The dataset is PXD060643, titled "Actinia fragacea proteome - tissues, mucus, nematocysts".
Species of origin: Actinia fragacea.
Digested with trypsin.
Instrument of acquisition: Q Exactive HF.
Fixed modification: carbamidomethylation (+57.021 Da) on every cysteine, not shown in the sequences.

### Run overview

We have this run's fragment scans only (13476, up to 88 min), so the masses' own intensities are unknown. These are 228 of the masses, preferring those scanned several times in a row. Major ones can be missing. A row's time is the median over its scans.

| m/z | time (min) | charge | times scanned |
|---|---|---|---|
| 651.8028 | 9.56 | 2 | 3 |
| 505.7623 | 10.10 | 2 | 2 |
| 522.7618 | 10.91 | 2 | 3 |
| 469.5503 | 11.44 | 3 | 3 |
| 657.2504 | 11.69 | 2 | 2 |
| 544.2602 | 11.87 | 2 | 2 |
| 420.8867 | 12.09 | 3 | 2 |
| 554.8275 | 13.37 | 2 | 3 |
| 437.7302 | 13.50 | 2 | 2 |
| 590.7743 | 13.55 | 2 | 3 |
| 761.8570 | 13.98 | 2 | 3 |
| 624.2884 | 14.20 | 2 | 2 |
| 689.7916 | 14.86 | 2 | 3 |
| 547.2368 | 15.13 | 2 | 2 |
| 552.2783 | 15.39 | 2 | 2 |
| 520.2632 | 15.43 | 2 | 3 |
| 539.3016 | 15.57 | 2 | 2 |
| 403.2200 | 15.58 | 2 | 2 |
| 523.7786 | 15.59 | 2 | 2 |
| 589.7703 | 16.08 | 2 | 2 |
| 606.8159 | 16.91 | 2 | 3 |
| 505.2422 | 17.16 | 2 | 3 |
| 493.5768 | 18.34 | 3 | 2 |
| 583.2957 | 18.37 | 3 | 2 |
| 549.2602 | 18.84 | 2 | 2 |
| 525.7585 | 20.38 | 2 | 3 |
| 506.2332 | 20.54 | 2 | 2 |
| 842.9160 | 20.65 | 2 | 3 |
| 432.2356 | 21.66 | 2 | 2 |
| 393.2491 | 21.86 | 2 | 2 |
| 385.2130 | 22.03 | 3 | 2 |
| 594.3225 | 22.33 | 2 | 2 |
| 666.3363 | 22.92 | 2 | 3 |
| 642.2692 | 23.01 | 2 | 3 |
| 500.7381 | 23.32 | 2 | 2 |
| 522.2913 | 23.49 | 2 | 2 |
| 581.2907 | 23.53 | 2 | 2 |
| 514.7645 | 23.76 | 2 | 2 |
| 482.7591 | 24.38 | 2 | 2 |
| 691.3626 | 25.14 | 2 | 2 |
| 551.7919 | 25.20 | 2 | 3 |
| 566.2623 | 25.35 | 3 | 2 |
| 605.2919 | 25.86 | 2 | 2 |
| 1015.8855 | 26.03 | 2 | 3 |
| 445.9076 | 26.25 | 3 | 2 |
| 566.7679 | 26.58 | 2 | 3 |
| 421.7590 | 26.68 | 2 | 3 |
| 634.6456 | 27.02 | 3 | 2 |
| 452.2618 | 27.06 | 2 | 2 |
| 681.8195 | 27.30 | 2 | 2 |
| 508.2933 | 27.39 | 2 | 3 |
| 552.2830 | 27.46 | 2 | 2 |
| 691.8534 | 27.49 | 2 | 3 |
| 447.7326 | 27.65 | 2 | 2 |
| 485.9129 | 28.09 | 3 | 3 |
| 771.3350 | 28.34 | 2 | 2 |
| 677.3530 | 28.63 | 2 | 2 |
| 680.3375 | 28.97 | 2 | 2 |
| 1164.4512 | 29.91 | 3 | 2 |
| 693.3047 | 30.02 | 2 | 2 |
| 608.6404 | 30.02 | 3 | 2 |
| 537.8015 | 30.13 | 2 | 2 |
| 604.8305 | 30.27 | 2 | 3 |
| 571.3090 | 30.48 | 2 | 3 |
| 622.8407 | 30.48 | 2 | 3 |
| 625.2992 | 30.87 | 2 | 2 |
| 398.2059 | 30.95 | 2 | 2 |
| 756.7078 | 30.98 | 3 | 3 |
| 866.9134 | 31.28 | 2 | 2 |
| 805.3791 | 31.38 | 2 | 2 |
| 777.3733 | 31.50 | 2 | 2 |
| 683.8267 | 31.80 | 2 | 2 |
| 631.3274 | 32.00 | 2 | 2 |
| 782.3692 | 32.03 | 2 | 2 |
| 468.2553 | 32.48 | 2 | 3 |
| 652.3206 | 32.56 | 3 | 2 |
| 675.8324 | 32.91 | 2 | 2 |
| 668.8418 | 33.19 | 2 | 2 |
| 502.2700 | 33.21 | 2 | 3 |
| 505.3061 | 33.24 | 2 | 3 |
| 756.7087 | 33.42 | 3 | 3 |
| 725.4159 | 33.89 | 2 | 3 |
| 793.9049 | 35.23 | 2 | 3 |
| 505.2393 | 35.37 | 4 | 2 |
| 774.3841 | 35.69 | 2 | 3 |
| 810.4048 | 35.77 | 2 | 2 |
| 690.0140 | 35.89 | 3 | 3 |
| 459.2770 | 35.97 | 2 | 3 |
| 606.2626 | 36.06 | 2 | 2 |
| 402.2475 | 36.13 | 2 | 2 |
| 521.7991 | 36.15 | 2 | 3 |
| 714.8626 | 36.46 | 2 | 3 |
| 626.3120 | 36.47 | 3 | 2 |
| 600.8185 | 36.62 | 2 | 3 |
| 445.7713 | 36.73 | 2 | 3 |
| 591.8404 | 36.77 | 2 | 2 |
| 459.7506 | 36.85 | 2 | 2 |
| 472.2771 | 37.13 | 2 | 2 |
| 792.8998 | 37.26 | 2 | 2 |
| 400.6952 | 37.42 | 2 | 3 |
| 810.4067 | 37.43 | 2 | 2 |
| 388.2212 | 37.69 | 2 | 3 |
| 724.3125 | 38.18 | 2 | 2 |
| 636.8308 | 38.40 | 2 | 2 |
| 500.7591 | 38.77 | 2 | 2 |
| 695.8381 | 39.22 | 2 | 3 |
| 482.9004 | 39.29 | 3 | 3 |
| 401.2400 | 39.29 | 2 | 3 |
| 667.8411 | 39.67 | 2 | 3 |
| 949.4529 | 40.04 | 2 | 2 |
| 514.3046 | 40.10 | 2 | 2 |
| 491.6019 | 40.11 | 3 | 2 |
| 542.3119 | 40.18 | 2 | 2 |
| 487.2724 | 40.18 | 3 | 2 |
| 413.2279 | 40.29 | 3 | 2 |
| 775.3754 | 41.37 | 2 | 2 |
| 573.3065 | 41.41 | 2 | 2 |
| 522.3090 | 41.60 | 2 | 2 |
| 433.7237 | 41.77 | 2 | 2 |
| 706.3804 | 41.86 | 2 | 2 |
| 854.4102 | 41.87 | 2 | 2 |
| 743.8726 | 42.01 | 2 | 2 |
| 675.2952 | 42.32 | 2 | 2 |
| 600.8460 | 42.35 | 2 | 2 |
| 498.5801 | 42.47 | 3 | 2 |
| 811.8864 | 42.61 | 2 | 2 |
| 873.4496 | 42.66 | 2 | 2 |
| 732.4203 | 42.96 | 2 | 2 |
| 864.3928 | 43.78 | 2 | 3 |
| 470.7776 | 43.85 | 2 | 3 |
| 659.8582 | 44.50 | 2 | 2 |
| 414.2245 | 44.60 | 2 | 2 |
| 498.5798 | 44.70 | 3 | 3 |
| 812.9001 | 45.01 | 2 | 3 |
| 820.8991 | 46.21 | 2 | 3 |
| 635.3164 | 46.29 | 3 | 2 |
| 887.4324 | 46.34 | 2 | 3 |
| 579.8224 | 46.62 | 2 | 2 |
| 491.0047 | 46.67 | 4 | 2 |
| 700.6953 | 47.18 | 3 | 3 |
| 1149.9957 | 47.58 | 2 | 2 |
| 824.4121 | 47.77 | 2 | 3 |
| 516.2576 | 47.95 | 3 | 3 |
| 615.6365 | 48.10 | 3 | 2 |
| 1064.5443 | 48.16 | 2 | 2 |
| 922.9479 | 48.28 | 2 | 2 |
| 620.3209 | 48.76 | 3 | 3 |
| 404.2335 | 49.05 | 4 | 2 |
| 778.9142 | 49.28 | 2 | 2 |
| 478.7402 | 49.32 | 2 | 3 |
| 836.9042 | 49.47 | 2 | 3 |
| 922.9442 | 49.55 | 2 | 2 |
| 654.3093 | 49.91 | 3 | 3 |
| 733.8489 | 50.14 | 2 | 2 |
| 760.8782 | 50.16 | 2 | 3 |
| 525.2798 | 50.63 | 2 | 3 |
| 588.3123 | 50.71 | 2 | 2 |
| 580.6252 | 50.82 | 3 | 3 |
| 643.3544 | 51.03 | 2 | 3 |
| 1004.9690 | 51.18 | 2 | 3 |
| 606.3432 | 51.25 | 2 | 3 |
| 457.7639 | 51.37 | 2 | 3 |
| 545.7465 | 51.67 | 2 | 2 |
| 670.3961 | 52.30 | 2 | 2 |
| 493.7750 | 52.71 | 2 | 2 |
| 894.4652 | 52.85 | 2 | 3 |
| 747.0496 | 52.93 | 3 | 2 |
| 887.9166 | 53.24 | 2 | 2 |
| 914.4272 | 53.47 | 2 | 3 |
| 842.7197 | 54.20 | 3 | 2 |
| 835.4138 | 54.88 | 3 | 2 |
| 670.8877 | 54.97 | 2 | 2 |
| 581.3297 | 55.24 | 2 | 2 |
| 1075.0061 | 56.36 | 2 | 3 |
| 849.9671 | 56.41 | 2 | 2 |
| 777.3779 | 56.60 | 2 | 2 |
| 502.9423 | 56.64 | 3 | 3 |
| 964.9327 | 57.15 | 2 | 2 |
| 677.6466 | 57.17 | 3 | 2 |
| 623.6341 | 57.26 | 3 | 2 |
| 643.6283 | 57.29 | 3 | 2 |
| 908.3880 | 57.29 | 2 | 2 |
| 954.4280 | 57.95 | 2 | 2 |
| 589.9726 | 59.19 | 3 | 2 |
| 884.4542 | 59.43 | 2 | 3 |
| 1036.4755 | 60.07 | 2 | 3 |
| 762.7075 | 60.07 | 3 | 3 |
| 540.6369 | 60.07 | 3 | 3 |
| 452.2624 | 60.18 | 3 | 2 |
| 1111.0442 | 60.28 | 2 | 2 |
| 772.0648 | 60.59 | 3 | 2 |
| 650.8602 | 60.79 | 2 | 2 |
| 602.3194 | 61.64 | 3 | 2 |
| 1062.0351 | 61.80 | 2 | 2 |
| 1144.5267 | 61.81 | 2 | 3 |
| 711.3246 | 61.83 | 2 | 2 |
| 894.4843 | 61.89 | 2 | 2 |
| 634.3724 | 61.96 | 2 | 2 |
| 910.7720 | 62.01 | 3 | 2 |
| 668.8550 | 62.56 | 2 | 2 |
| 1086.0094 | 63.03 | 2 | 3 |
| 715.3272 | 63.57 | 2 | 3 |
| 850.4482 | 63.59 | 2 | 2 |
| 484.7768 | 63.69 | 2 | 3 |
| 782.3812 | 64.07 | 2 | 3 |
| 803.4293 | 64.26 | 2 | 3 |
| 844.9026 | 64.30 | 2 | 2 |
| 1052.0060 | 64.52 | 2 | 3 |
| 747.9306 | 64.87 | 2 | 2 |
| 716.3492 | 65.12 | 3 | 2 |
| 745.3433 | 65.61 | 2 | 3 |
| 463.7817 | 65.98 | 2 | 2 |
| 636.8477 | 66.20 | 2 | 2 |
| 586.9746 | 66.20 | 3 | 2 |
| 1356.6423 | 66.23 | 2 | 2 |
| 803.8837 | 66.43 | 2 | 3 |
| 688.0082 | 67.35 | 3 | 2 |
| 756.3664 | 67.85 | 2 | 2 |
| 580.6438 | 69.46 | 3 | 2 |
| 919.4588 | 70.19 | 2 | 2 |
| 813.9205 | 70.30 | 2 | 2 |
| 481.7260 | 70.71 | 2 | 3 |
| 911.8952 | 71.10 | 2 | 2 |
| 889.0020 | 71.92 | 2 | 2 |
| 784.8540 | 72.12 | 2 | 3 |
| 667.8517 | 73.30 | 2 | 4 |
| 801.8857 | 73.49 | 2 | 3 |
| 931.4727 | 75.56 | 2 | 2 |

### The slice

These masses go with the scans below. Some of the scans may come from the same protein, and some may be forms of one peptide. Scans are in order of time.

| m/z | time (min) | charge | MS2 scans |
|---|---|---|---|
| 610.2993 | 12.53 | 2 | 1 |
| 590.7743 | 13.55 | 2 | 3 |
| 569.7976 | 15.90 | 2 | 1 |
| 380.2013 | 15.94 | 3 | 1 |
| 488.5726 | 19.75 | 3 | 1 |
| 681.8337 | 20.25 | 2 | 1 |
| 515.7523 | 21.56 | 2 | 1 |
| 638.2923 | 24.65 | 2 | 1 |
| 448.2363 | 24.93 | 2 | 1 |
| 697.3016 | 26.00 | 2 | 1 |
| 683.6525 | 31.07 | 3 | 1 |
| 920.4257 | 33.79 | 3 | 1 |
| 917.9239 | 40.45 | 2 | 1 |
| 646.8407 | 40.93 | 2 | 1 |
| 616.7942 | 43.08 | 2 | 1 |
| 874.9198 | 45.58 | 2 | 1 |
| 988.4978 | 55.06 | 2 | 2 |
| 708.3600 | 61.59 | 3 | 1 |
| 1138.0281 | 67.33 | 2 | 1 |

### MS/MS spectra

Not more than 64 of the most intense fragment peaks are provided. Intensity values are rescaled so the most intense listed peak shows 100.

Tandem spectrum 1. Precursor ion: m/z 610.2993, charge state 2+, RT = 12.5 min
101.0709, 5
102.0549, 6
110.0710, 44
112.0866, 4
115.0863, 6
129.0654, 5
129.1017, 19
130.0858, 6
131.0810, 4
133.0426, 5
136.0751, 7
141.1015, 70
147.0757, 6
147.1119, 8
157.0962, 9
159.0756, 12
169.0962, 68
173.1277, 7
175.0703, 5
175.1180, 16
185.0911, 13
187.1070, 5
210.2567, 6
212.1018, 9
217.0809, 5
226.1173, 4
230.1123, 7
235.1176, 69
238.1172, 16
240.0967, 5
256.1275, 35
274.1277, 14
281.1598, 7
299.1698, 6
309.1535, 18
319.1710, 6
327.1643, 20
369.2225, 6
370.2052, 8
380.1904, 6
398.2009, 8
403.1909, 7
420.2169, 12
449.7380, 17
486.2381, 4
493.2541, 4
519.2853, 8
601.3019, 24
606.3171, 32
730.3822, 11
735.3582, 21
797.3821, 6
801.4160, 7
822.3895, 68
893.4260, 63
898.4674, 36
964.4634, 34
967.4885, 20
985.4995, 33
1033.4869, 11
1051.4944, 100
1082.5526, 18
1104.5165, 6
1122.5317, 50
Peak identities: 175.1180 [y1 +R]; 319.1710 [y3 +GS]; 420.2169 [y4 +T]; 519.2853 [y5 +V]; 606.3171 [y6 +S]; 735.3582 [y7 +E]; 822.3895 [y8 +S]; 893.4260 [y9 +A]; 964.4634 [y10 +A]; 1051.4944 [y11 +S]; 1122.5317 [y12 +A]; 169.0962 [b2 +PA]; 256.1275 [b3 +S]; 327.1643 [b4 +A]; 398.2009 [b5 +A]; 403.1909 [y4-NH3]; 1033.4869 [y11-H2O]; 1104.5165 [y12-H2O]; 238.1172 [b3-H2O]; 309.1535 [b4-H2O]; 380.1904 [b5-H2O]; 141.1015 [a2]; 299.1698 [a4]; 370.2052 [a5]; 131.0810 [int. AS-CO]; 159.0756 [int. AS]; 187.1070 [int. SV]; 212.1018 [int. ASA-H2O]; 217.0809 [int. SE]; 230.1123 [int. ASA]; 102.0549 [imm(E)]; 112.0866 [imm(R-NH3)]
Possible peptides:
1. PASAASESVTGSR: very strong

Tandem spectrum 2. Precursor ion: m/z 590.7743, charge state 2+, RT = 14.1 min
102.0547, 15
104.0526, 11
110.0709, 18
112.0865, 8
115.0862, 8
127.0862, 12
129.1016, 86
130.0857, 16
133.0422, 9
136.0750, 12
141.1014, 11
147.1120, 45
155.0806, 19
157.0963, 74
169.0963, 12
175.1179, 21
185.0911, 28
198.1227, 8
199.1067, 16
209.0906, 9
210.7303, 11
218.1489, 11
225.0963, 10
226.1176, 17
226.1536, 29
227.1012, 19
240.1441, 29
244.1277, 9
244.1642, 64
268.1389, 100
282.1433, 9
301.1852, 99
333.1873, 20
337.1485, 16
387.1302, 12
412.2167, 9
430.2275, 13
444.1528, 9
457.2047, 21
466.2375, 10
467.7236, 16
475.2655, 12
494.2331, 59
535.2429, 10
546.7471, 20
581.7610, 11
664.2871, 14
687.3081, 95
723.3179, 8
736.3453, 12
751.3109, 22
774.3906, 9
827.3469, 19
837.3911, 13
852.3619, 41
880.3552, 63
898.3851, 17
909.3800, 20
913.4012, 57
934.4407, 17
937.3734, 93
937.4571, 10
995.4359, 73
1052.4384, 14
Peak identities: 175.1179 [y1 +R]; 333.1873 [y3 +TG]; 535.2429 [y5 +SD]; 664.2871 [y6 +E]; 827.3469 [y7 +Y]; 898.3851 [y8 +A]; 995.4359 [y9 +P]; 546.7471 [y10²⁺ +P]; 185.0911 [b2 +SP]; 282.1433 [b3 +P]; 157.0963 [a2]; 102.0547 [imm(E)]; 112.0865 [imm(R-NH3)]; 136.0750 [imm(Y)]
Possible peptides:
1. SPPAYESDTGR picked at isotope +1: strong

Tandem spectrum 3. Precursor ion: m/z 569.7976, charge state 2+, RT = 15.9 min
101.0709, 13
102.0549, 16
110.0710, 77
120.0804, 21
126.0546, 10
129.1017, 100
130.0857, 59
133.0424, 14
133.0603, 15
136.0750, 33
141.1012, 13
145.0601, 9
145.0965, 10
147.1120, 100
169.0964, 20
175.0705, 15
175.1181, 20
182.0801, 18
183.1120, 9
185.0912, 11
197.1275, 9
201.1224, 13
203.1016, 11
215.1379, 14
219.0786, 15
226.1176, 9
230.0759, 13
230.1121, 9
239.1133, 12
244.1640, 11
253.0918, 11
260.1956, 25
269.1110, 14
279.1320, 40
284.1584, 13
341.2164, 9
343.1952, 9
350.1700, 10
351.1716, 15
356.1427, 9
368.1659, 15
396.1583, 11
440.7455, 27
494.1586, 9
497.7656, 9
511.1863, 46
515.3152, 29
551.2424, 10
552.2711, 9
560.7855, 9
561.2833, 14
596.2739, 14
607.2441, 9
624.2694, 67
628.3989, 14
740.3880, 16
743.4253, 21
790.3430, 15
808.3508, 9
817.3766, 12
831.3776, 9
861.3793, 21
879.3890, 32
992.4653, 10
Peak identities: 147.1120 [y1 +K]; 260.1956 [y2 +I]; 515.3152 [y5 +PSA]; 628.3989 [y6 +L]; 743.4253 [y7 +D]; 440.7455 [y8²⁺ +H]; 497.7656 [y9²⁺ +N]; 145.0601 [b2 +SG]; 396.1583 [b4 +NH]; 511.1863 [b5 +D]; 624.2694 [b6 +L]; 808.3508 [b8 +PS]; 879.3890 [b9 +A]; 992.4653 [b10 +I]; 129.1017 [y1-H2O]; 130.0857 [y1-NH3]; 494.1586 [b5-NH3]; 607.2441 [b6-NH3]; 790.3430 [b8-H2O]; 861.3793 [b9-H2O]; 368.1659 [a4]; 596.2739 [a6]; 560.7855 [precursor-H2O²⁺]; 561.2833 [precursor-NH3²⁺]; 185.0912 [int. PS]; 253.0918 [int. HD]; 110.0710 [imm(H)]
Possible peptides:
1. SGNHDLPSAIK: very strong

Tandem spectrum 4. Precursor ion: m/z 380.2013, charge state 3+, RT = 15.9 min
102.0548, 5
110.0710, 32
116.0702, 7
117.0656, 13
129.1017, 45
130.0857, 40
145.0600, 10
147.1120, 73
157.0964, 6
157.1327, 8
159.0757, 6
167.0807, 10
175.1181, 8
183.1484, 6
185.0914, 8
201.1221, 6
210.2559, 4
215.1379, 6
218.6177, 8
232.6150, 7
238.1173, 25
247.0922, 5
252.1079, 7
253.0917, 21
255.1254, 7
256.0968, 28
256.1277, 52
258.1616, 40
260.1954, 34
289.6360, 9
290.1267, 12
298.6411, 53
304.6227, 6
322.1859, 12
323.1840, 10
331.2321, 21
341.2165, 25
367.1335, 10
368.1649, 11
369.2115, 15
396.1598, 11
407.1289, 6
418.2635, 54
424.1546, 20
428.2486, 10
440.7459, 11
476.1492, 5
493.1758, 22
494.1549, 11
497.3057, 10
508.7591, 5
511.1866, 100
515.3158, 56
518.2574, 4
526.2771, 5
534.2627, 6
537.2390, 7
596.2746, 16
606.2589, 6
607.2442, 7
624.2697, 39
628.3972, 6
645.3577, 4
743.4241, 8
Same neutral mass as scan 3, at another charge and at about the same time. Recurring here: that scan's b5, b6, y1, y2, y5, y6, y7 and y8²⁺.
Peak identities: 147.1120 [y1 +K]; 260.1954 [y2 +I]; 331.2321 [y3 +A]; 418.2635 [y4 +S]; 515.3158 [y5 +P]; 258.1616 [y5²⁺]; 628.3972 [y6 +L]; 743.4241 [y7 +D]; 440.7459 [y8²⁺ +H]; 526.2771 [y10²⁺ +GN]; 145.0600 [b2 +SG]; 396.1598 [b4 +NH]; 511.1866 [b5 +D]; 256.0968 [b5²⁺]; 624.2697 [b6 +L]; 129.1017 [y1-H2O]; 130.0857 [y1-NH3]; 201.1221 [y4-NH3²⁺]; 497.3057 [y5-H2O]; 493.1758 [b5-H2O]; 494.1549 [b5-NH3]; 247.0922 [b5-H2O²⁺]; 606.2589 [b6-H2O]; 607.2442 [b6-NH3]; 117.0656 [a2]; 368.1649 [a4]; 596.2746 [a6]; 157.0964 [int. PS-CO]; 159.0757 [int. SA]; 167.0807 [int. PS-H2O]; 185.0914 [int. PS]; 238.1173 [int. PSA-H2O]; 252.1079 [int. NH]; 253.0917 [int. HD]; 256.1277 [int. PSA]; 367.1335 [int. NHD]; 369.2115 [int. LPSA]; 424.1546 [int. GNHD]; 110.0710 [imm(H)]
Possible peptides:
1. SGNHDLPSAIK: very strong

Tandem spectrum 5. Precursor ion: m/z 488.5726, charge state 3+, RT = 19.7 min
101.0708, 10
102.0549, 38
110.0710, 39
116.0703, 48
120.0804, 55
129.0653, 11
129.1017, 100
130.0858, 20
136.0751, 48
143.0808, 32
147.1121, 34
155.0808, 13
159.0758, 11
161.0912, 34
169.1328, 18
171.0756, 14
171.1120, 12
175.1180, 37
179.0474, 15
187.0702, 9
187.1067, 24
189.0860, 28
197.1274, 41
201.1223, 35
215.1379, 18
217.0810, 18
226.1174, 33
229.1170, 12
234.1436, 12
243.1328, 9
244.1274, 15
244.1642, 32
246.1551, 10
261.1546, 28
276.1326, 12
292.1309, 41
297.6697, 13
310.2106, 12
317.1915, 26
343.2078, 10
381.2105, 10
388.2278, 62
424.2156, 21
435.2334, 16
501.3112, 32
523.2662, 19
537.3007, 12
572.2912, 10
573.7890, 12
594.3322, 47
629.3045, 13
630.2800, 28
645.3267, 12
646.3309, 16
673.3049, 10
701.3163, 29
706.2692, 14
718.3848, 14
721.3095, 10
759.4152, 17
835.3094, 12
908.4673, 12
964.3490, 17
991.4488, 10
Peak identities: 147.1121 [y1 +K]; 261.1546 [y2 +N]; 424.2156 [y3 +Y]; 537.3007 [y4 +L]; 908.4673 [y7 +EEL]; 523.2662 [y8²⁺ +H]; 573.7890 [y9²⁺ +T]; 189.0860 [b2 +ST]; 129.1017 [y1-H2O]; 130.0858 [y1-NH3]; 244.1274 [y2-NH3]; 381.2105 [y6-H2O²⁺]; 629.3045 [y10-H2O²⁺]; 171.0756 [b2-H2O]; 161.0912 [a2]; 102.0549 [imm(E)]; 110.0710 [imm(H)]; 136.0751 [imm(Y)]
Possible peptides:
1. STETHEELLYNK: very strong

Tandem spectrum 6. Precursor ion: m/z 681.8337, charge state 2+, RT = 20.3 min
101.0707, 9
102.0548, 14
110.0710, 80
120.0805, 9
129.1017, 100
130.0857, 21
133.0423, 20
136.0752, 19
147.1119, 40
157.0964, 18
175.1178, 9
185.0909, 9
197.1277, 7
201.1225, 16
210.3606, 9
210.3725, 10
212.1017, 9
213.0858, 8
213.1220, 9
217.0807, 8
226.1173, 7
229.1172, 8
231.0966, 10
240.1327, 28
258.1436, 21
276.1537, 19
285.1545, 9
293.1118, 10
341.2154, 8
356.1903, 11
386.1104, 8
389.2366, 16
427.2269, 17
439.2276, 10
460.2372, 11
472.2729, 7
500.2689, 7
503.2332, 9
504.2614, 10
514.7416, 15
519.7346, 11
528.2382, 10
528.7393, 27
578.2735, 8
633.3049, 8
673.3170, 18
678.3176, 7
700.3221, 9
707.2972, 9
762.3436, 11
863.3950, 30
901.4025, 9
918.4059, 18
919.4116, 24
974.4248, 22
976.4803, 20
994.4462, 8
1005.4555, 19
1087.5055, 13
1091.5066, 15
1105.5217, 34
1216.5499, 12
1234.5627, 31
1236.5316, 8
Peak identities: 147.1119 [y1 +K]; 276.1537 [y2 +E]; 389.2366 [y3 +L]; 504.2614 [y4 +D]; 633.3049 [y5 +E]; 762.3436 [y6 +E]; 863.3950 [y7 +T]; 976.4803 [y8 +L]; 1105.5217 [y9 +E]; 1234.5627 [y10 +E]; 258.1436 [b2 +KE]; 500.2689 [b4 +EL]; 974.4248 [b8]; 1087.5055 [b9 +L]; 1216.5499 [b10 +E]; 129.1017 [y1-H2O]; 130.0857 [y1-NH3]; 240.1327 [b2-H2O]; 472.2729 [a4]; 673.3170 [precursor-NH3²⁺]; 102.0548 [imm(E)]
Possible peptides:
1. KEELTEEDLEK: very strong

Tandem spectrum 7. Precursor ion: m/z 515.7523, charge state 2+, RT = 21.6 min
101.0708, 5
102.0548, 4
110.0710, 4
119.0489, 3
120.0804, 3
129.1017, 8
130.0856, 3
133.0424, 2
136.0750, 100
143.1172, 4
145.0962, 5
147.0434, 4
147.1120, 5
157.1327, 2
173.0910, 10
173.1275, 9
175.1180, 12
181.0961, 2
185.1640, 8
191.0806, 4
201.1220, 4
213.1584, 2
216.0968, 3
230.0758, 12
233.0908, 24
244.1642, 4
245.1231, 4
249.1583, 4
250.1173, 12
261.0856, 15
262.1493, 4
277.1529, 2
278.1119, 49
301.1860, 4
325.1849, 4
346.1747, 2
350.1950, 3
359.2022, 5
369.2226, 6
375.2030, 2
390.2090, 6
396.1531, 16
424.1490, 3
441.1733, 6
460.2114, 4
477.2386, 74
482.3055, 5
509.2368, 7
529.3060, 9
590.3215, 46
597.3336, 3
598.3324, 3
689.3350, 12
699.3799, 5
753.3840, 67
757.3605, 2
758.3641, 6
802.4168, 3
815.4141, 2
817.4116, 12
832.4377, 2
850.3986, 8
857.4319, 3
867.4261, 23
Peak identities: 175.1180 [y1 +R]; 262.1493 [y2 +S]; 390.2090 [y3 +Q]; 477.2386 [y4 +S]; 590.3215 [y5 +L]; 753.3840 [y6 +Y]; 867.4261 [y7 +N]; 278.1119 [b2 +YN]; 441.1733 [b3 +Y]; 245.1231 [y2-NH3]; 460.2114 [y4-NH3]; 850.3986 [y7-NH3]; 261.0856 [b2-NH3]; 424.1490 [b3-NH3]; 250.1173 [a2]; 173.1275 [int. LS-CO]; 201.1220 [int. LS]; 216.0968 [int. SQ]; 249.1583 [int. YL-CO]; 277.1529 [int. YL]; 101.0708 [imm(Q)]; 136.0750 [imm(Y)]
Possible peptides:
1. YNYLSQSR: very strong

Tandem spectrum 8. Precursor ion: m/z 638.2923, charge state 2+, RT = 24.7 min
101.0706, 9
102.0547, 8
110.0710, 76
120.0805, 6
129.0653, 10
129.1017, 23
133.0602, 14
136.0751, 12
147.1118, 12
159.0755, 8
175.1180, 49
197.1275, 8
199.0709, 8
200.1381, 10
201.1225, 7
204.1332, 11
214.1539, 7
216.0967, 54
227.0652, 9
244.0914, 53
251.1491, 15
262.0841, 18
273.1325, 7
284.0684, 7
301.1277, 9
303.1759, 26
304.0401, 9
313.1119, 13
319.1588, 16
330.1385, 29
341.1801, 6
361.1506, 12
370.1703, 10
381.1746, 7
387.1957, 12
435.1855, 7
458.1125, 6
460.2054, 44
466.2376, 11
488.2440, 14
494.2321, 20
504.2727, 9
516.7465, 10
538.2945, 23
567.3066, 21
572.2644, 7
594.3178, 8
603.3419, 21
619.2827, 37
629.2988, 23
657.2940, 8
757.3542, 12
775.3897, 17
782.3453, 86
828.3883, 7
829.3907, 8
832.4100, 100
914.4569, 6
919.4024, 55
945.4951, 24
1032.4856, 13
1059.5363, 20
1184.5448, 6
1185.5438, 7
Peak identities: 175.1180 [y1 +R]; 387.1957 [y3 +PD]; 488.2440 [y4 +T]; 619.2827 [y5 +M]; 782.3453 [y6 +Y]; 919.4024 [y7 +H]; 460.2054 [y7²⁺]; 1032.4856 [y8 +L]; 516.7465 [y8²⁺]; 244.0914 [b2 +DQ]; 494.2321 [b4 +LH]; 657.2940 [b5 +Y]; 370.1703 [y3-NH3]; 572.2644 [y9-NH3²⁺]; 227.0652 [b2-NH3]; 216.0967 [a2]; 466.2376 [a4]; 629.2988 [a5]; 251.1491 [int. LH]; 273.1325 [int. HY-CO]; 301.1277 [int. HY]; 101.0706 [imm(Q)]; 110.0710 [imm(H)]; 136.0751 [imm(Y)]
Possible peptides:
1. DQLHYMTPDR: very strong
Another precursor seems to contribute: TNNLGGDVTVER/2 at m/z 637.82, with 330.1385 [b3]; 504.2727 [y4]; 603.3419 [y5]; 775.3897 [y7]; 832.4100 [y8]; 945.4951 [y9]; 1059.5363 [y10]

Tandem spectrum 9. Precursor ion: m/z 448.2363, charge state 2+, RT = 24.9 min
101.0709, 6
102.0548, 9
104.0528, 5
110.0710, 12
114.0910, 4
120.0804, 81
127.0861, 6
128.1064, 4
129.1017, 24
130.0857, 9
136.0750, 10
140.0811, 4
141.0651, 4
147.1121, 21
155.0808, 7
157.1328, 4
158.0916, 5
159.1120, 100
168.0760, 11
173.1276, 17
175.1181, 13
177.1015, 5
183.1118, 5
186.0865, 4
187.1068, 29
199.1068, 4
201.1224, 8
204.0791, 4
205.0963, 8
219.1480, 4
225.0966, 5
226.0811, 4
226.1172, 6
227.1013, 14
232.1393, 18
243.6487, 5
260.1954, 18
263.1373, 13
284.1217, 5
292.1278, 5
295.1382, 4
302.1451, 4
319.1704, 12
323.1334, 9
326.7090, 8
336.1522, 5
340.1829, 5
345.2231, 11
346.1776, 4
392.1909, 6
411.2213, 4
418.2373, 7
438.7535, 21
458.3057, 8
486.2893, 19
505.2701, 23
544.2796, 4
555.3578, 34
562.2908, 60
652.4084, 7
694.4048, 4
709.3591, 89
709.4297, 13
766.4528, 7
Peak identities: 175.1181 [y1 +R]; 232.1393 [y2 +G]; 319.1704 [y3 +S]; 418.2373 [y4 +V]; 505.2701 [y5 +S]; 562.2908 [y6 +G]; 709.3591 [y7 +F]; 187.1068 [b2 +SV]; 158.0916 [y1-NH3]; 302.1451 [y3-NH3]; 544.2796 [y6-H2O]; 346.1776 [y7-H2O²⁺]; 159.1120 [a2]; 177.1015 [int. FG-CO]; 205.0963 [int. FG]; 292.1278 [int. FGS]; 120.0804 [imm(F)]
Possible peptides:
1. SVFGSVSGR: very strong

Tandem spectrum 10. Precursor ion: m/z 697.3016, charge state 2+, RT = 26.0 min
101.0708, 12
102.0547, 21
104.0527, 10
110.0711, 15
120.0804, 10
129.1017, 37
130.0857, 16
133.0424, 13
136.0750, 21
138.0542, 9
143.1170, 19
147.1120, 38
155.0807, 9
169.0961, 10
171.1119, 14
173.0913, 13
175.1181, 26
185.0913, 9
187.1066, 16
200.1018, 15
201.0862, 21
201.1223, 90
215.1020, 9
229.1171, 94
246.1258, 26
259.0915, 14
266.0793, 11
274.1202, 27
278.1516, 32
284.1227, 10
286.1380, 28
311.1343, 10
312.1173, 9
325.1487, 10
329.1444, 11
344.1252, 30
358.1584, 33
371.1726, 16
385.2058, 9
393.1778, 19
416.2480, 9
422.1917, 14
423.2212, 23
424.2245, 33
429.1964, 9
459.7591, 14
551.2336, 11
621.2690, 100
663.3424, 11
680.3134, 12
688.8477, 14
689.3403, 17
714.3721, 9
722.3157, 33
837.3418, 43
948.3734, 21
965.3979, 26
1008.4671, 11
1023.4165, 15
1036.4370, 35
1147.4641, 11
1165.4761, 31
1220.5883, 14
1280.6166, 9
Peak identities: 147.1120 [y1 +K]; 278.1516 [y2 +M]; 393.1778 [y3 +D]; 621.2690 [y5 +PM]; 722.3157 [y6 +T]; 837.3418 [y7 +D]; 965.3979 [y8 +Q]; 1036.4370 [y9 +A]; 1165.4761 [y10 +E]; 229.1171 [b2 +VE]; 358.1584 [b3 +E]; 429.1964 [b4 +A]; 129.1017 [y1-H2O]; 130.0857 [y1-NH3]; 948.3734 [y8-NH3]; 1147.4641 [y10-H2O]; 201.1223 [a2]; 173.0913 [int. EA-CO]; 200.1018 [int. AQ]; 201.0862 [int. EA]; 259.0915 [int. EE]; 311.1343 [int. EAQ-H2O]; 329.1444 [int. EAQ]; 344.1252 [int. PMD]; 101.0708 [imm(Q)]; 102.0547 [imm(E)]; 104.0527 [imm(M)]
Possible peptides:
1. VEEAQDTPMDMK: very strong

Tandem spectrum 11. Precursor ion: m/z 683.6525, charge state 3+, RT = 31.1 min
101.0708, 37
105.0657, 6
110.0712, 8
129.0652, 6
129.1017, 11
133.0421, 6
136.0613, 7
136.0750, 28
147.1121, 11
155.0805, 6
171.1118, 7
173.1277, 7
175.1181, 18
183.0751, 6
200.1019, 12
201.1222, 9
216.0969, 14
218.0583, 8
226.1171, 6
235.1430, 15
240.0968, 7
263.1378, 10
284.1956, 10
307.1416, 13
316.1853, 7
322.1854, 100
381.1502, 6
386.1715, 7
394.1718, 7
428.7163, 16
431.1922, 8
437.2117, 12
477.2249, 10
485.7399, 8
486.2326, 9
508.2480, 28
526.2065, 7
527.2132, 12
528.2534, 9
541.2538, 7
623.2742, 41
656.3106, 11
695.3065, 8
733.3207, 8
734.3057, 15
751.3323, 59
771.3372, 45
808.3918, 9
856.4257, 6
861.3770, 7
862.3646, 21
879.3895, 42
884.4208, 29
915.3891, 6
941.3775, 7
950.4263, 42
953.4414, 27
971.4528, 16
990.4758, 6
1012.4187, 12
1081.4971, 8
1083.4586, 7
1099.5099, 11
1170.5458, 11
Peak identities: 175.1181 [y1 +R]; 322.1854 [y2 +F]; 437.2117 [y3 +D]; 508.2480 [y4 +A]; 623.2742 [y5 +D]; 751.3323 [y6 +Q]; 879.3895 [y7 +Q]; 950.4263 [y8 +A]; 263.1378 [b2 +YV]; 528.2534 [b4 +QH]; 656.3106 [b6 +GA]; 771.3372 [b7 +D]; 386.1715 [b7²⁺]; 884.4208 [b8 +L]; 971.4528 [b9 +S]; 486.2326 [b9²⁺]; 1099.5099 [b10 +Q]; 1170.5458 [b11 +A]; 733.3207 [y6-H2O]; 734.3057 [y6-NH3]; 861.3770 [y7-H2O]; 862.3646 [y7-NH3]; 431.1922 [y7-H2O²⁺]; 953.4414 [b9-H2O]; 477.2249 [b9-H2O²⁺]; 1081.4971 [b10-H2O]; 541.2538 [b10-H2O²⁺]; 235.1430 [a2]; 856.4257 [a8]; 129.0652 [int. GA]; 173.1277 [int. LS-CO]; 200.1019 [int. QA]; 201.1222 [int. LS]; 216.0969 [int. SQ]; 381.1502 [int. HGAD]; 101.0708 [imm(Q)]; 110.0712 [imm(H)]; 136.0750 [imm(Y)]
Possible peptides:
1. YVQHGADLSQAQQDADFR: very strong

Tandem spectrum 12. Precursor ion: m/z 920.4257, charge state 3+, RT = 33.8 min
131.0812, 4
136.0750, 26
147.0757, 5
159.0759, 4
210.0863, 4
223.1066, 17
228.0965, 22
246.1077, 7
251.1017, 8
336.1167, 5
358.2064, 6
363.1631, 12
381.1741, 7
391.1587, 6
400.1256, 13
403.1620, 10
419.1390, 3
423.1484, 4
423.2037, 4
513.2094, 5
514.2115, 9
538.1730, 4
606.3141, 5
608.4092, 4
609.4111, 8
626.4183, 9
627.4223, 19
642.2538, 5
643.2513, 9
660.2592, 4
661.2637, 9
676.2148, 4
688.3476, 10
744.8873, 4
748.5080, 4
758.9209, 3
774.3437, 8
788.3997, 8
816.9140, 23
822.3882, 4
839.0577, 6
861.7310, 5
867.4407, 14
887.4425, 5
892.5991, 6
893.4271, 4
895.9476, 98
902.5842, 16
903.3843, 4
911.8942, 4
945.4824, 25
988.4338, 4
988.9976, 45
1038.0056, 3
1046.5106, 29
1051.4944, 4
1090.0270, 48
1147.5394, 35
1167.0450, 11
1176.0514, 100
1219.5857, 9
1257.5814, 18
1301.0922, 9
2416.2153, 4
Relative to scan 1, this peptide measures about 1539.67 Da heavier. Shared peaks include scan 1's y6, y8, y9 and y11.
Peak identities: 606.3141 [y6]; 822.3882 [y8 +SE]; 893.4271 [y9 +A]; 1051.4944 [y11 +SA]; 1219.5857 [y13 +PA]; 688.3476 [y14²⁺ +R]; 744.8873 [y15²⁺ +I]; 788.3997 [y16²⁺ +S]; 816.9140 [y17²⁺ +G]; 867.4407 [y18²⁺ +T]; 895.9476 [y19²⁺ +G]; 945.4824 [y20²⁺ +V]; 988.9976 [y21²⁺ +S]; 1046.5106 [y22²⁺ +D]; 1090.0270 [y23²⁺ +S]; 1147.5394 [y24²⁺ +D]; 1176.0514 [y25²⁺ +G]; 1257.5814 [y26²⁺ +Y]; 1301.0922 [y27²⁺ +S]; 159.0759 [b2 +AS]; 246.1077 [b3 +S]; 887.4425 [y19-NH3²⁺]; 1038.0056 [y22-NH3²⁺]; 1167.0450 [y25-H2O²⁺]; 228.0965 [b3-H2O]; 391.1587 [b4-H2O]; 131.0812 [a2]; 223.1066 [int. SY-CO]; 251.1017 [int. SY]; 336.1167 [int. YGD]; 423.1484 [int. SYGD]; 136.0750 [imm(Y)]
Possible peptides:
1. ASSYGDSDSVGTGSIRPASAASESVTGSR: very strong

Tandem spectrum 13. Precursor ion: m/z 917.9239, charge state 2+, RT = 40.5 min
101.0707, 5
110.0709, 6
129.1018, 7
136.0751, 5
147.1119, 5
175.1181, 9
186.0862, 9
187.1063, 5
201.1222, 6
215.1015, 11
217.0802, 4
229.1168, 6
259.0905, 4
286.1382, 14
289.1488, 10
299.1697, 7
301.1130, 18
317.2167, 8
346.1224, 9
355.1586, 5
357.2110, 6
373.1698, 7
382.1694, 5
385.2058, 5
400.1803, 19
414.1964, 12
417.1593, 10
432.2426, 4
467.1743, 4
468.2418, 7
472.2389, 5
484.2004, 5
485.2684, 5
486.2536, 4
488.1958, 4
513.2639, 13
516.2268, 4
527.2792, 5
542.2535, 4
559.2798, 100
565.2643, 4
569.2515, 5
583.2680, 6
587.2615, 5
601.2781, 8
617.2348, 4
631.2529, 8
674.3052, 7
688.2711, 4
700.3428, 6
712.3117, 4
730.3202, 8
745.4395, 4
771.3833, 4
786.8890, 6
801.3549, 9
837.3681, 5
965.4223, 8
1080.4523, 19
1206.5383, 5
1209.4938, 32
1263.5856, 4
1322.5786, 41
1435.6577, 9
Peak identities: 175.1181 [y1 +R]; 559.2798 [y5]; 674.3052 [y6 +D]; 837.3681 [y7 +Y]; 965.4223 [y8 +Q]; 1080.4523 [y9 +D]; 1209.4938 [y10 +E]; 1322.5786 [y11 +I]; 1435.6577 [y12 +I]; 215.1015 [b2 +VD]; 400.1803 [b4 +GQ]; 513.2639 [b5 +I]; 542.2535 [y5-NH3]; 382.1694 [b4-H2O]; 187.1063 [a2]; 485.2684 [a5]; 186.0862 [int. GQ]; 299.1697 [int. GQI]; 301.1130 [int. DGQ]; 414.1964 [int. DGQI]; 101.0707 [imm(Q)]; 136.0751 [imm(Y)]
Possible peptides:
1. VDGQIIEDQYDPGTER: very strong

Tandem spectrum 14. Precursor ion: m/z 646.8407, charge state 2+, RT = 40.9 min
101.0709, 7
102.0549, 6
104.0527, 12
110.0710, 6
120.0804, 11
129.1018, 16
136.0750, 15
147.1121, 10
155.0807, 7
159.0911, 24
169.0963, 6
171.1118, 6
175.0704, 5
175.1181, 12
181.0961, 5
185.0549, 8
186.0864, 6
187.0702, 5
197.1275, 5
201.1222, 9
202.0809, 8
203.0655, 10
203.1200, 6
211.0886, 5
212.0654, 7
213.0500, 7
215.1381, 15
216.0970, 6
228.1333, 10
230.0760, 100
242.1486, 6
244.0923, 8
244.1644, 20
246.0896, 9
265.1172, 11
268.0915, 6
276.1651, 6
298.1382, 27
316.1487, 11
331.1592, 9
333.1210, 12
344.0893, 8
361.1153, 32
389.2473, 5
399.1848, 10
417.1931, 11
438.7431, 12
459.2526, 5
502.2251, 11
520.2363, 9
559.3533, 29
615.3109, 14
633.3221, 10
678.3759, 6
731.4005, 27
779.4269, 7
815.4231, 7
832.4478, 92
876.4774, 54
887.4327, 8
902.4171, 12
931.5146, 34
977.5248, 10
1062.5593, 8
Peak identities: 147.1121 [y1 +K]; 244.1644 [y2 +P]; 678.3759 [y6]; 779.4269 [y7 +T]; 876.4774 [y8 +P]; 438.7431 [y8²⁺]; 977.5248 [y9 +T]; 203.0655 [b2 +DS]; 316.1487 [b3 +L]; 417.1931 [b4 +T]; 129.1018 [y1-H2O]; 185.0549 [b2-H2O]; 298.1382 [b3-H2O]; 399.1848 [b4-H2O]; 175.0704 [a2]; 520.2363 [int. PTYGT]; 633.3221 [int. PTYGTI]; 136.0750 [imm(Y)]
Possible peptides:
1. DSLTPTYGTIPK: very strong

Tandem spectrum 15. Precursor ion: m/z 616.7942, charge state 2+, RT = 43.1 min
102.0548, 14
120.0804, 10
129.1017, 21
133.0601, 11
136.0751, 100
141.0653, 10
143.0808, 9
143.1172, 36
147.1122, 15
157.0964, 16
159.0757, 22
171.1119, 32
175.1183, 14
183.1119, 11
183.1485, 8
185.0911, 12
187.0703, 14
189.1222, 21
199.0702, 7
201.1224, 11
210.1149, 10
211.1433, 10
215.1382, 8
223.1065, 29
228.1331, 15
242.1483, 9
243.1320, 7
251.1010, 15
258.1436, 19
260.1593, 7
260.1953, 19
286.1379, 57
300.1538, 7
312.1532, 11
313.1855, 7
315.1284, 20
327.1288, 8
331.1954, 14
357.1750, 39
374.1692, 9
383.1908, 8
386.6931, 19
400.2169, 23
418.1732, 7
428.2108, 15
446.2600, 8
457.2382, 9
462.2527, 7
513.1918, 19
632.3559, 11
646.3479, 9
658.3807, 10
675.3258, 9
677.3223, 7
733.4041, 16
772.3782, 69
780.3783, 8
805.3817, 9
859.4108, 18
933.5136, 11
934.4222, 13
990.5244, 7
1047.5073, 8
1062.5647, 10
Peak identities: 147.1122 [y1 +K]; 260.1953 [y2 +L]; 446.2600 [y4 +AD]; 675.3258 [y6 +ND]; 772.3782 [y7 +P]; 386.6931 [y7²⁺]; 859.4108 [y8 +S]; 374.1692 [b3 +[Gln->pyro-Glu]-QVY]; 129.1017 [y1-H2O]; 183.1119 [a2]; 327.1288 [int. PND]; 513.1918 [int. PNDAD]; 136.0751 [imm(Y)]
Possible peptides:
1. [Gln->pyro-Glu]-QVYSPNDADLK: very strong
Another precursor seems to contribute: AVESLTGIDISK/2 at m/z 616.84, with 171.1119 [b2]; 300.1538 [b3]; 462.2527 [y4]; 632.3559 [y6]; 733.4041 [y7]; 933.5136 [y9]; 1062.5647 [y10]

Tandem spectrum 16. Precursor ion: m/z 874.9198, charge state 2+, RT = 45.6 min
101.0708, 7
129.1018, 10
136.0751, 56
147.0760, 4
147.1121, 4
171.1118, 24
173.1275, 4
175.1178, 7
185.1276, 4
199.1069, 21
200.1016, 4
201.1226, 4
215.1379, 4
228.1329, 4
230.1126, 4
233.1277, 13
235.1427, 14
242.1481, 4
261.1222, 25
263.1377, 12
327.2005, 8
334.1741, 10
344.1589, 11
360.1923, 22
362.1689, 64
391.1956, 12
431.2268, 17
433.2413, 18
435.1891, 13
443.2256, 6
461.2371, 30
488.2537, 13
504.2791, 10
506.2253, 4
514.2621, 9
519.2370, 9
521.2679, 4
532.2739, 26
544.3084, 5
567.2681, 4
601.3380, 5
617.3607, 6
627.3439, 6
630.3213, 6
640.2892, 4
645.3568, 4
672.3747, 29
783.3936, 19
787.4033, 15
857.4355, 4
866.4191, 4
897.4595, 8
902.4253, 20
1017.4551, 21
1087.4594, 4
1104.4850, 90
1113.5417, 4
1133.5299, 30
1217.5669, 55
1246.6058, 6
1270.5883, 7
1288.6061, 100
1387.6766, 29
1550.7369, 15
Peak identities: 175.1178 [y1 +R]; 488.2537 [y4 +QAN]; 601.3380 [y5 +L]; 672.3747 [y6 +A]; 787.4033 [y7 +D]; 902.4253 [y8 +D]; 1017.4551 [y9 +D]; 1104.4850 [y10 +S]; 1217.5669 [y11 +L]; 1288.6061 [y12 +A]; 1387.6766 [y13 +V]; 1550.7369 [y14 +Y]; 199.1069 [b2 +TP]; 362.1689 [b3 +Y]; 461.2371 [b4 +V]; 532.2739 [b5 +A]; 645.3568 [b6 +L]; 1087.4594 [y10-NH3]; 1270.5883 [y12-H2O]; 344.1589 [b3-H2O]; 443.2256 [b4-H2O]; 514.2621 [b5-H2O]; 627.3439 [b6-H2O]; 171.1118 [a2]; 334.1741 [a3]; 433.2413 [a4]; 504.2791 [a5]; 617.3607 [a6]; 173.1275 [int. LS-CO]; 185.1276 [int. AL]; 200.1016 [int. QA]; 201.1226 [int. LS]; 233.1277 [int. PY-CO]; 235.1427 [int. YV-CO]; 242.1481 [int. LQ]; 261.1222 [int. PY]; 263.1377 [int. YV]; 360.1923 [int. PYV]; 431.2268 [int. PYVA]; 544.3084 [int. PYVAL]; 101.0708 [imm(Q)]; 136.0751 [imm(Y)]
Possible peptides:
1. TPYVALSDDDALQANR: strong

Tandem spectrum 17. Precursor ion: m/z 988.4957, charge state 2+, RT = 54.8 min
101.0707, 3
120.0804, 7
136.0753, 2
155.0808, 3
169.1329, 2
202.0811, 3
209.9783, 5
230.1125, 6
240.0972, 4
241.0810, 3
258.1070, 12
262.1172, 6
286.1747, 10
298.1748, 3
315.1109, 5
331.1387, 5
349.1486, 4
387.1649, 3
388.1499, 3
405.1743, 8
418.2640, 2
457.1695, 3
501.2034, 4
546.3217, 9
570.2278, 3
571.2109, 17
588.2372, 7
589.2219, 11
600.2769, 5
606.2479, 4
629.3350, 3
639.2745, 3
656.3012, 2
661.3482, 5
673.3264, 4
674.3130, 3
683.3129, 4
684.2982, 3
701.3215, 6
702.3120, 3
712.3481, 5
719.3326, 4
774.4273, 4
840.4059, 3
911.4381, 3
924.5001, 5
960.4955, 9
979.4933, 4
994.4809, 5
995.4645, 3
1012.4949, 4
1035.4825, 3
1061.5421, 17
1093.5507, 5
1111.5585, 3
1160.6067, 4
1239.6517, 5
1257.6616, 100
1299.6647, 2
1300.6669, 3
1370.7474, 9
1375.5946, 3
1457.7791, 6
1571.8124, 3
Peak identities: 418.2640 [y4]; 546.3217 [y5 +Q]; 661.3482 [y6 +D]; 774.4273 [y7 +L]; 960.4955 [y9 +GE]; 1061.5421 [y10 +T]; 1160.6067 [y11 +V]; 1257.6616 [y12 +P]; 629.3350 [y12²⁺]; 1370.7474 [y13 +L]; 1457.7791 [y14 +S]; 1571.8124 [y15 +N]; 258.1070 [b2 +QE]; 405.1743 [b3 +F]; 606.2479 [b5 +NS]; 719.3326 [b6 +L]; 1239.6517 [y12-H2O]; 240.0972 [b2-H2O]; 241.0810 [b2-NH3]; 387.1649 [b3-H2O]; 388.1499 [b3-NH3]; 501.2034 [b4-H2O]; 588.2372 [b5-H2O]; 589.2219 [b5-NH3]; 701.3215 [b6-H2O]; 702.3120 [b6-NH3]; 101.0707 [a1]; 230.1125 [a2]; 979.4933 [precursor-H2O²⁺]; 202.0811 [int. NS]; 262.1172 [int. FN]; 298.1748 [int. SLP]; 331.1387 [int. FNS-H2O]; 349.1486 [int. FNS]; 120.0804 [imm(F)]
Possible peptides:
1. QEFNSLPVTGELDQATVK: strong

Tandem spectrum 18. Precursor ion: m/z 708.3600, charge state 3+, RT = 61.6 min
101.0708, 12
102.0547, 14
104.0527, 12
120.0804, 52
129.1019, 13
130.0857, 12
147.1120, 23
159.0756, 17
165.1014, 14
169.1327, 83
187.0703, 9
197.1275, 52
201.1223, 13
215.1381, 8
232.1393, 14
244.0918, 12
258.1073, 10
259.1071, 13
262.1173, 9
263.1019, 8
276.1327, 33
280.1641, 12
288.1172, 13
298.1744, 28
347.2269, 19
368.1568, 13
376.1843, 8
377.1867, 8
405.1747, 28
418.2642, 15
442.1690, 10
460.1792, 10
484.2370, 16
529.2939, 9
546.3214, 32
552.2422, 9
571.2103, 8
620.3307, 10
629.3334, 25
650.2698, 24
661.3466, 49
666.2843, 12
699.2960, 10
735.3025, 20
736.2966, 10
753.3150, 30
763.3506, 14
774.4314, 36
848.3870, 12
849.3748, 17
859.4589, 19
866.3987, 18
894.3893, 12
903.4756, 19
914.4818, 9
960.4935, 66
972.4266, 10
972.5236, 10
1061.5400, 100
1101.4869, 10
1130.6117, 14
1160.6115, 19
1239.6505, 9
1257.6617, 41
Against scan 17, the neutral mass is about 147.08 Da heavier. Shared peaks include scan 17's y5, y6, y7, y9, y10, y11, y12 and y12²⁺. Moved by the same mass: scan 17's b3 to 552.2422 (b4 here), b5 to 753.3150 (b6 here), b6 to 866.3987 (b7 here).
Peak identities: 147.1120 [y1 +K]; 347.2269 [y3 +TV]; 418.2642 [y4 +A]; 546.3214 [y5 +Q]; 661.3466 [y6 +D]; 774.4314 [y7 +L]; 903.4756 [y8 +E]; 960.4935 [y9 +G]; 1061.5400 [y10 +T]; 1160.6115 [y11 +V]; 1257.6617 [y12 +P]; 629.3334 [y12²⁺]; 276.1327 [b2 +FQ]; 405.1747 [b3 +E]; 552.2422 [b4 +F]; 666.2843 [b5 +N]; 753.3150 [b6 +S]; 866.3987 [b7 +L]; 129.1019 [y1-H2O]; 130.0857 [y1-NH3]; 201.1223 [y4-NH3²⁺]; 529.2939 [y5-NH3]; 1239.6505 [y12-H2O]; 620.3307 [y12-H2O²⁺]; 259.1071 [b2-NH3]; 735.3025 [b6-H2O]; 736.2966 [b6-NH3]; 848.3870 [b7-H2O]; 849.3748 [b7-NH3]; 159.0756 [int. TG]; 169.1327 [int. PV-CO]; 187.0703 [int. GE]; 197.1275 [int. PV]; 244.0918 [int. DQ]; 258.1073 [int. QE]; 262.1173 [int. FN]; 280.1641 [int. SLP-H2O]; 288.1172 [int. TGE]; 298.1744 [int. SLP]; 484.2370 [int. PVTGE]; 101.0708 [imm(Q)]; 102.0547 [imm(E)]; 120.0804 [imm(F)]
Possible peptides:
1. FQEFNSLPVTGELDQATVK: very strong

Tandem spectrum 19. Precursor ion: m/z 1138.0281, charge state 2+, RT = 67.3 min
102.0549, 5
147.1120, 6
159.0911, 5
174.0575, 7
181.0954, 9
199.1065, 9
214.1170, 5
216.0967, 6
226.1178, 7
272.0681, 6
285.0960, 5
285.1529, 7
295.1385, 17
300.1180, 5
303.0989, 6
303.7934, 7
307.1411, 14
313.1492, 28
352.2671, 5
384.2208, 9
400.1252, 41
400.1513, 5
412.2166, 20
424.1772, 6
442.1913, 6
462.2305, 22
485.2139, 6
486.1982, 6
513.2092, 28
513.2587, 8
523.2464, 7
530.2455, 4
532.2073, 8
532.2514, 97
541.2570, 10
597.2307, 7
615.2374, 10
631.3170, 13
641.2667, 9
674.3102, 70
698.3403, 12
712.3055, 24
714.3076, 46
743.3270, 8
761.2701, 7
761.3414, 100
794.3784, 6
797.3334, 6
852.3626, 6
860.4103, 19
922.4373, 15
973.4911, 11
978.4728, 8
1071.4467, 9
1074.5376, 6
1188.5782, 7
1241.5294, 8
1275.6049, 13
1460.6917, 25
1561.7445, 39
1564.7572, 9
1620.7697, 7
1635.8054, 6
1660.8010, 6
Peak identities: 147.1120 [y1 +K]; 462.2305 [y3 +WE]; 674.3102 [y5 +PD]; 761.3414 [y6 +S]; 860.4103 [y7 +V]; 973.4911 [y8 +L]; 1074.5376 [y9 +T]; 1188.5782 [y10 +N]; 1275.6049 [y11 +S]; 1460.6917 [y13 +GQ]; 1561.7445 [y14 +T]; 1660.8010 [y15 +V]; 174.0575 [b1 +[Acetyl]-M]; 303.0989 [b2 +E]; 400.1513 [b3 +P]; 615.2374 [b5 +TN]; 714.3076 [b6 +V]; 743.3270 [y6-H2O]; 978.4728 [y18-NH3²⁺]; 597.2307 [b5-H2O]; 181.0954 [int. PT-H2O]; 199.1065 [int. PT]; 214.1170 [int. NV]; 216.0967 [int. TN]; 295.1385 [int. PTN-H2O]; 300.1180 [int. SPD]; 313.1492 [int. PTN]; 412.2166 [int. PTNV]; 442.1913 [int. EPTN]; 486.1982 [int. SPDW]; 102.0549 [imm(E)]; 159.0911 [imm(W)]
Possible peptides:
1. [Acetyl]-MEPTNVTGQSNTLVSPDWEK: very strong

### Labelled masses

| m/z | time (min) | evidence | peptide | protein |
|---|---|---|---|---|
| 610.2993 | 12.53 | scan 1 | PASAASESVTGSR | Dynein axonemal intermediate chain 4 (A0A6P8IQF8) |
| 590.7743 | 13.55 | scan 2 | SPPAYESDTGR picked at isotope +1 | Uncharacterized protein LOC116290008 (A0A6P8H8T6) |
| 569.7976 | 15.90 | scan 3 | SGNHDLPSAIK | 50 kDa hatching enzyme-like (A0A6P8H6G9) |
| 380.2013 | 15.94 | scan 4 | SGNHDLPSAIK | 50 kDa hatching enzyme-like (A0A6P8H6G9) |
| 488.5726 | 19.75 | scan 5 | STETHEELLYNK | NADH-ubiquinone oxidoreductase subunit 8-like (A0A6P8HC32) |
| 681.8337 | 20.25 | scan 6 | KEELTEEDLEK | Dynein axonemal intermediate chain 4 (A0A6P8IQF8) |
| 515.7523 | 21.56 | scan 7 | YNYLSQSR | 50 kDa hatching enzyme-like (A0A6P8H6G9) |
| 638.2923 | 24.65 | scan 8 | DQLHYMTPDR | Metalloendopeptidase (A0A6P8IRY5) |
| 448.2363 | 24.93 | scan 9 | SVFGSVSGR | Dynein axonemal intermediate chain 4 (A0A6P8IQF8) |
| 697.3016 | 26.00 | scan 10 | VEEAQDTPMDMK | NADH-ubiquinone oxidoreductase subunit 8-like (A0A6P8HC32) |
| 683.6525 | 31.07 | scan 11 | YVQHGADLSQAQQDADFR | 50 kDa hatching enzyme-like (A0A6P8H6G9) |
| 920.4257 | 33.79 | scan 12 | ASSYGDSDSVGTGSIRPASAASESVTGSR | Dynein axonemal intermediate chain 4 (A0A6P8IQF8) |
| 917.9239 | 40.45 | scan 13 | VDGQIIEDQYDPGTER | Uncharacterized protein LOC116290008 (A0A6P8H8T6) |
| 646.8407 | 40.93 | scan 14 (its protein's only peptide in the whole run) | DSLTPTYGTIPK | Fermitin family homolog 2-like (A0A6P8JGB6) (rests on one peptide) |
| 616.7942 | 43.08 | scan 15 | [Gln->pyro-Glu]-QVYSPNDADLK | 50 kDa hatching enzyme-like (A0A6P8H6G9) |
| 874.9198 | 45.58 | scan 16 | TPYVALSDDDALQANR | Metalloendopeptidase (A0A6P8IRY5) |
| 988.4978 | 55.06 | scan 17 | QEFNSLPVTGELDQATVK | 50 kDa hatching enzyme-like (A0A6P8H6G9) |
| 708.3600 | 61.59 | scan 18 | FQEFNSLPVTGELDQATVK | 50 kDa hatching enzyme-like (A0A6P8H6G9) |
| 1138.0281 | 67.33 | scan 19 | [Acetyl]-MEPTNVTGQSNTLVSPDWEK | Uncharacterized protein LOC116290008 (A0A6P8H8T6) |

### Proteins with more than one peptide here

- Scans 1, 6, 9 and 12: 4 peptides of Dynein axonemal intermediate chain 4 (LOC116303703, A0A6P8IQF8, Actinia tenebrosa). These scans cover residues 161-169, 204-214 and 336-364 of its 855 residues.
- Scans 2, 13 and 19: 3 peptides of Uncharacterized protein LOC116290008 (LOC116290008, A0A6P8H8T6, Actinia tenebrosa). These scans cover residues 1-20, 52-67 and 1717-1727 of its 1753 residues.
- Scans 3, 4, 7, 11, 15, 17 and 18: 6 peptides of 50 kDa hatching enzyme-like (LOC116289245, A0A6P8H6G9, Actinia tenebrosa). These scans cover residues 30-48, 50-68, 104-121 and 137-147 of its 302 residues.
- Scans 5 and 10: 2 peptides of NADH-ubiquinone oxidoreductase subunit 8-like (LOC116290328, A0A6P8HC32, Actinia tenebrosa). These scans cover residues 37-48 and 173-184 of its 209 residues.
- Scans 8 and 16: 2 peptides of Metalloendopeptidase (LOC116303691, A0A6P8IRY5, Actinia tenebrosa). These scans cover residues 27-36 and 242-257 of its 590 residues.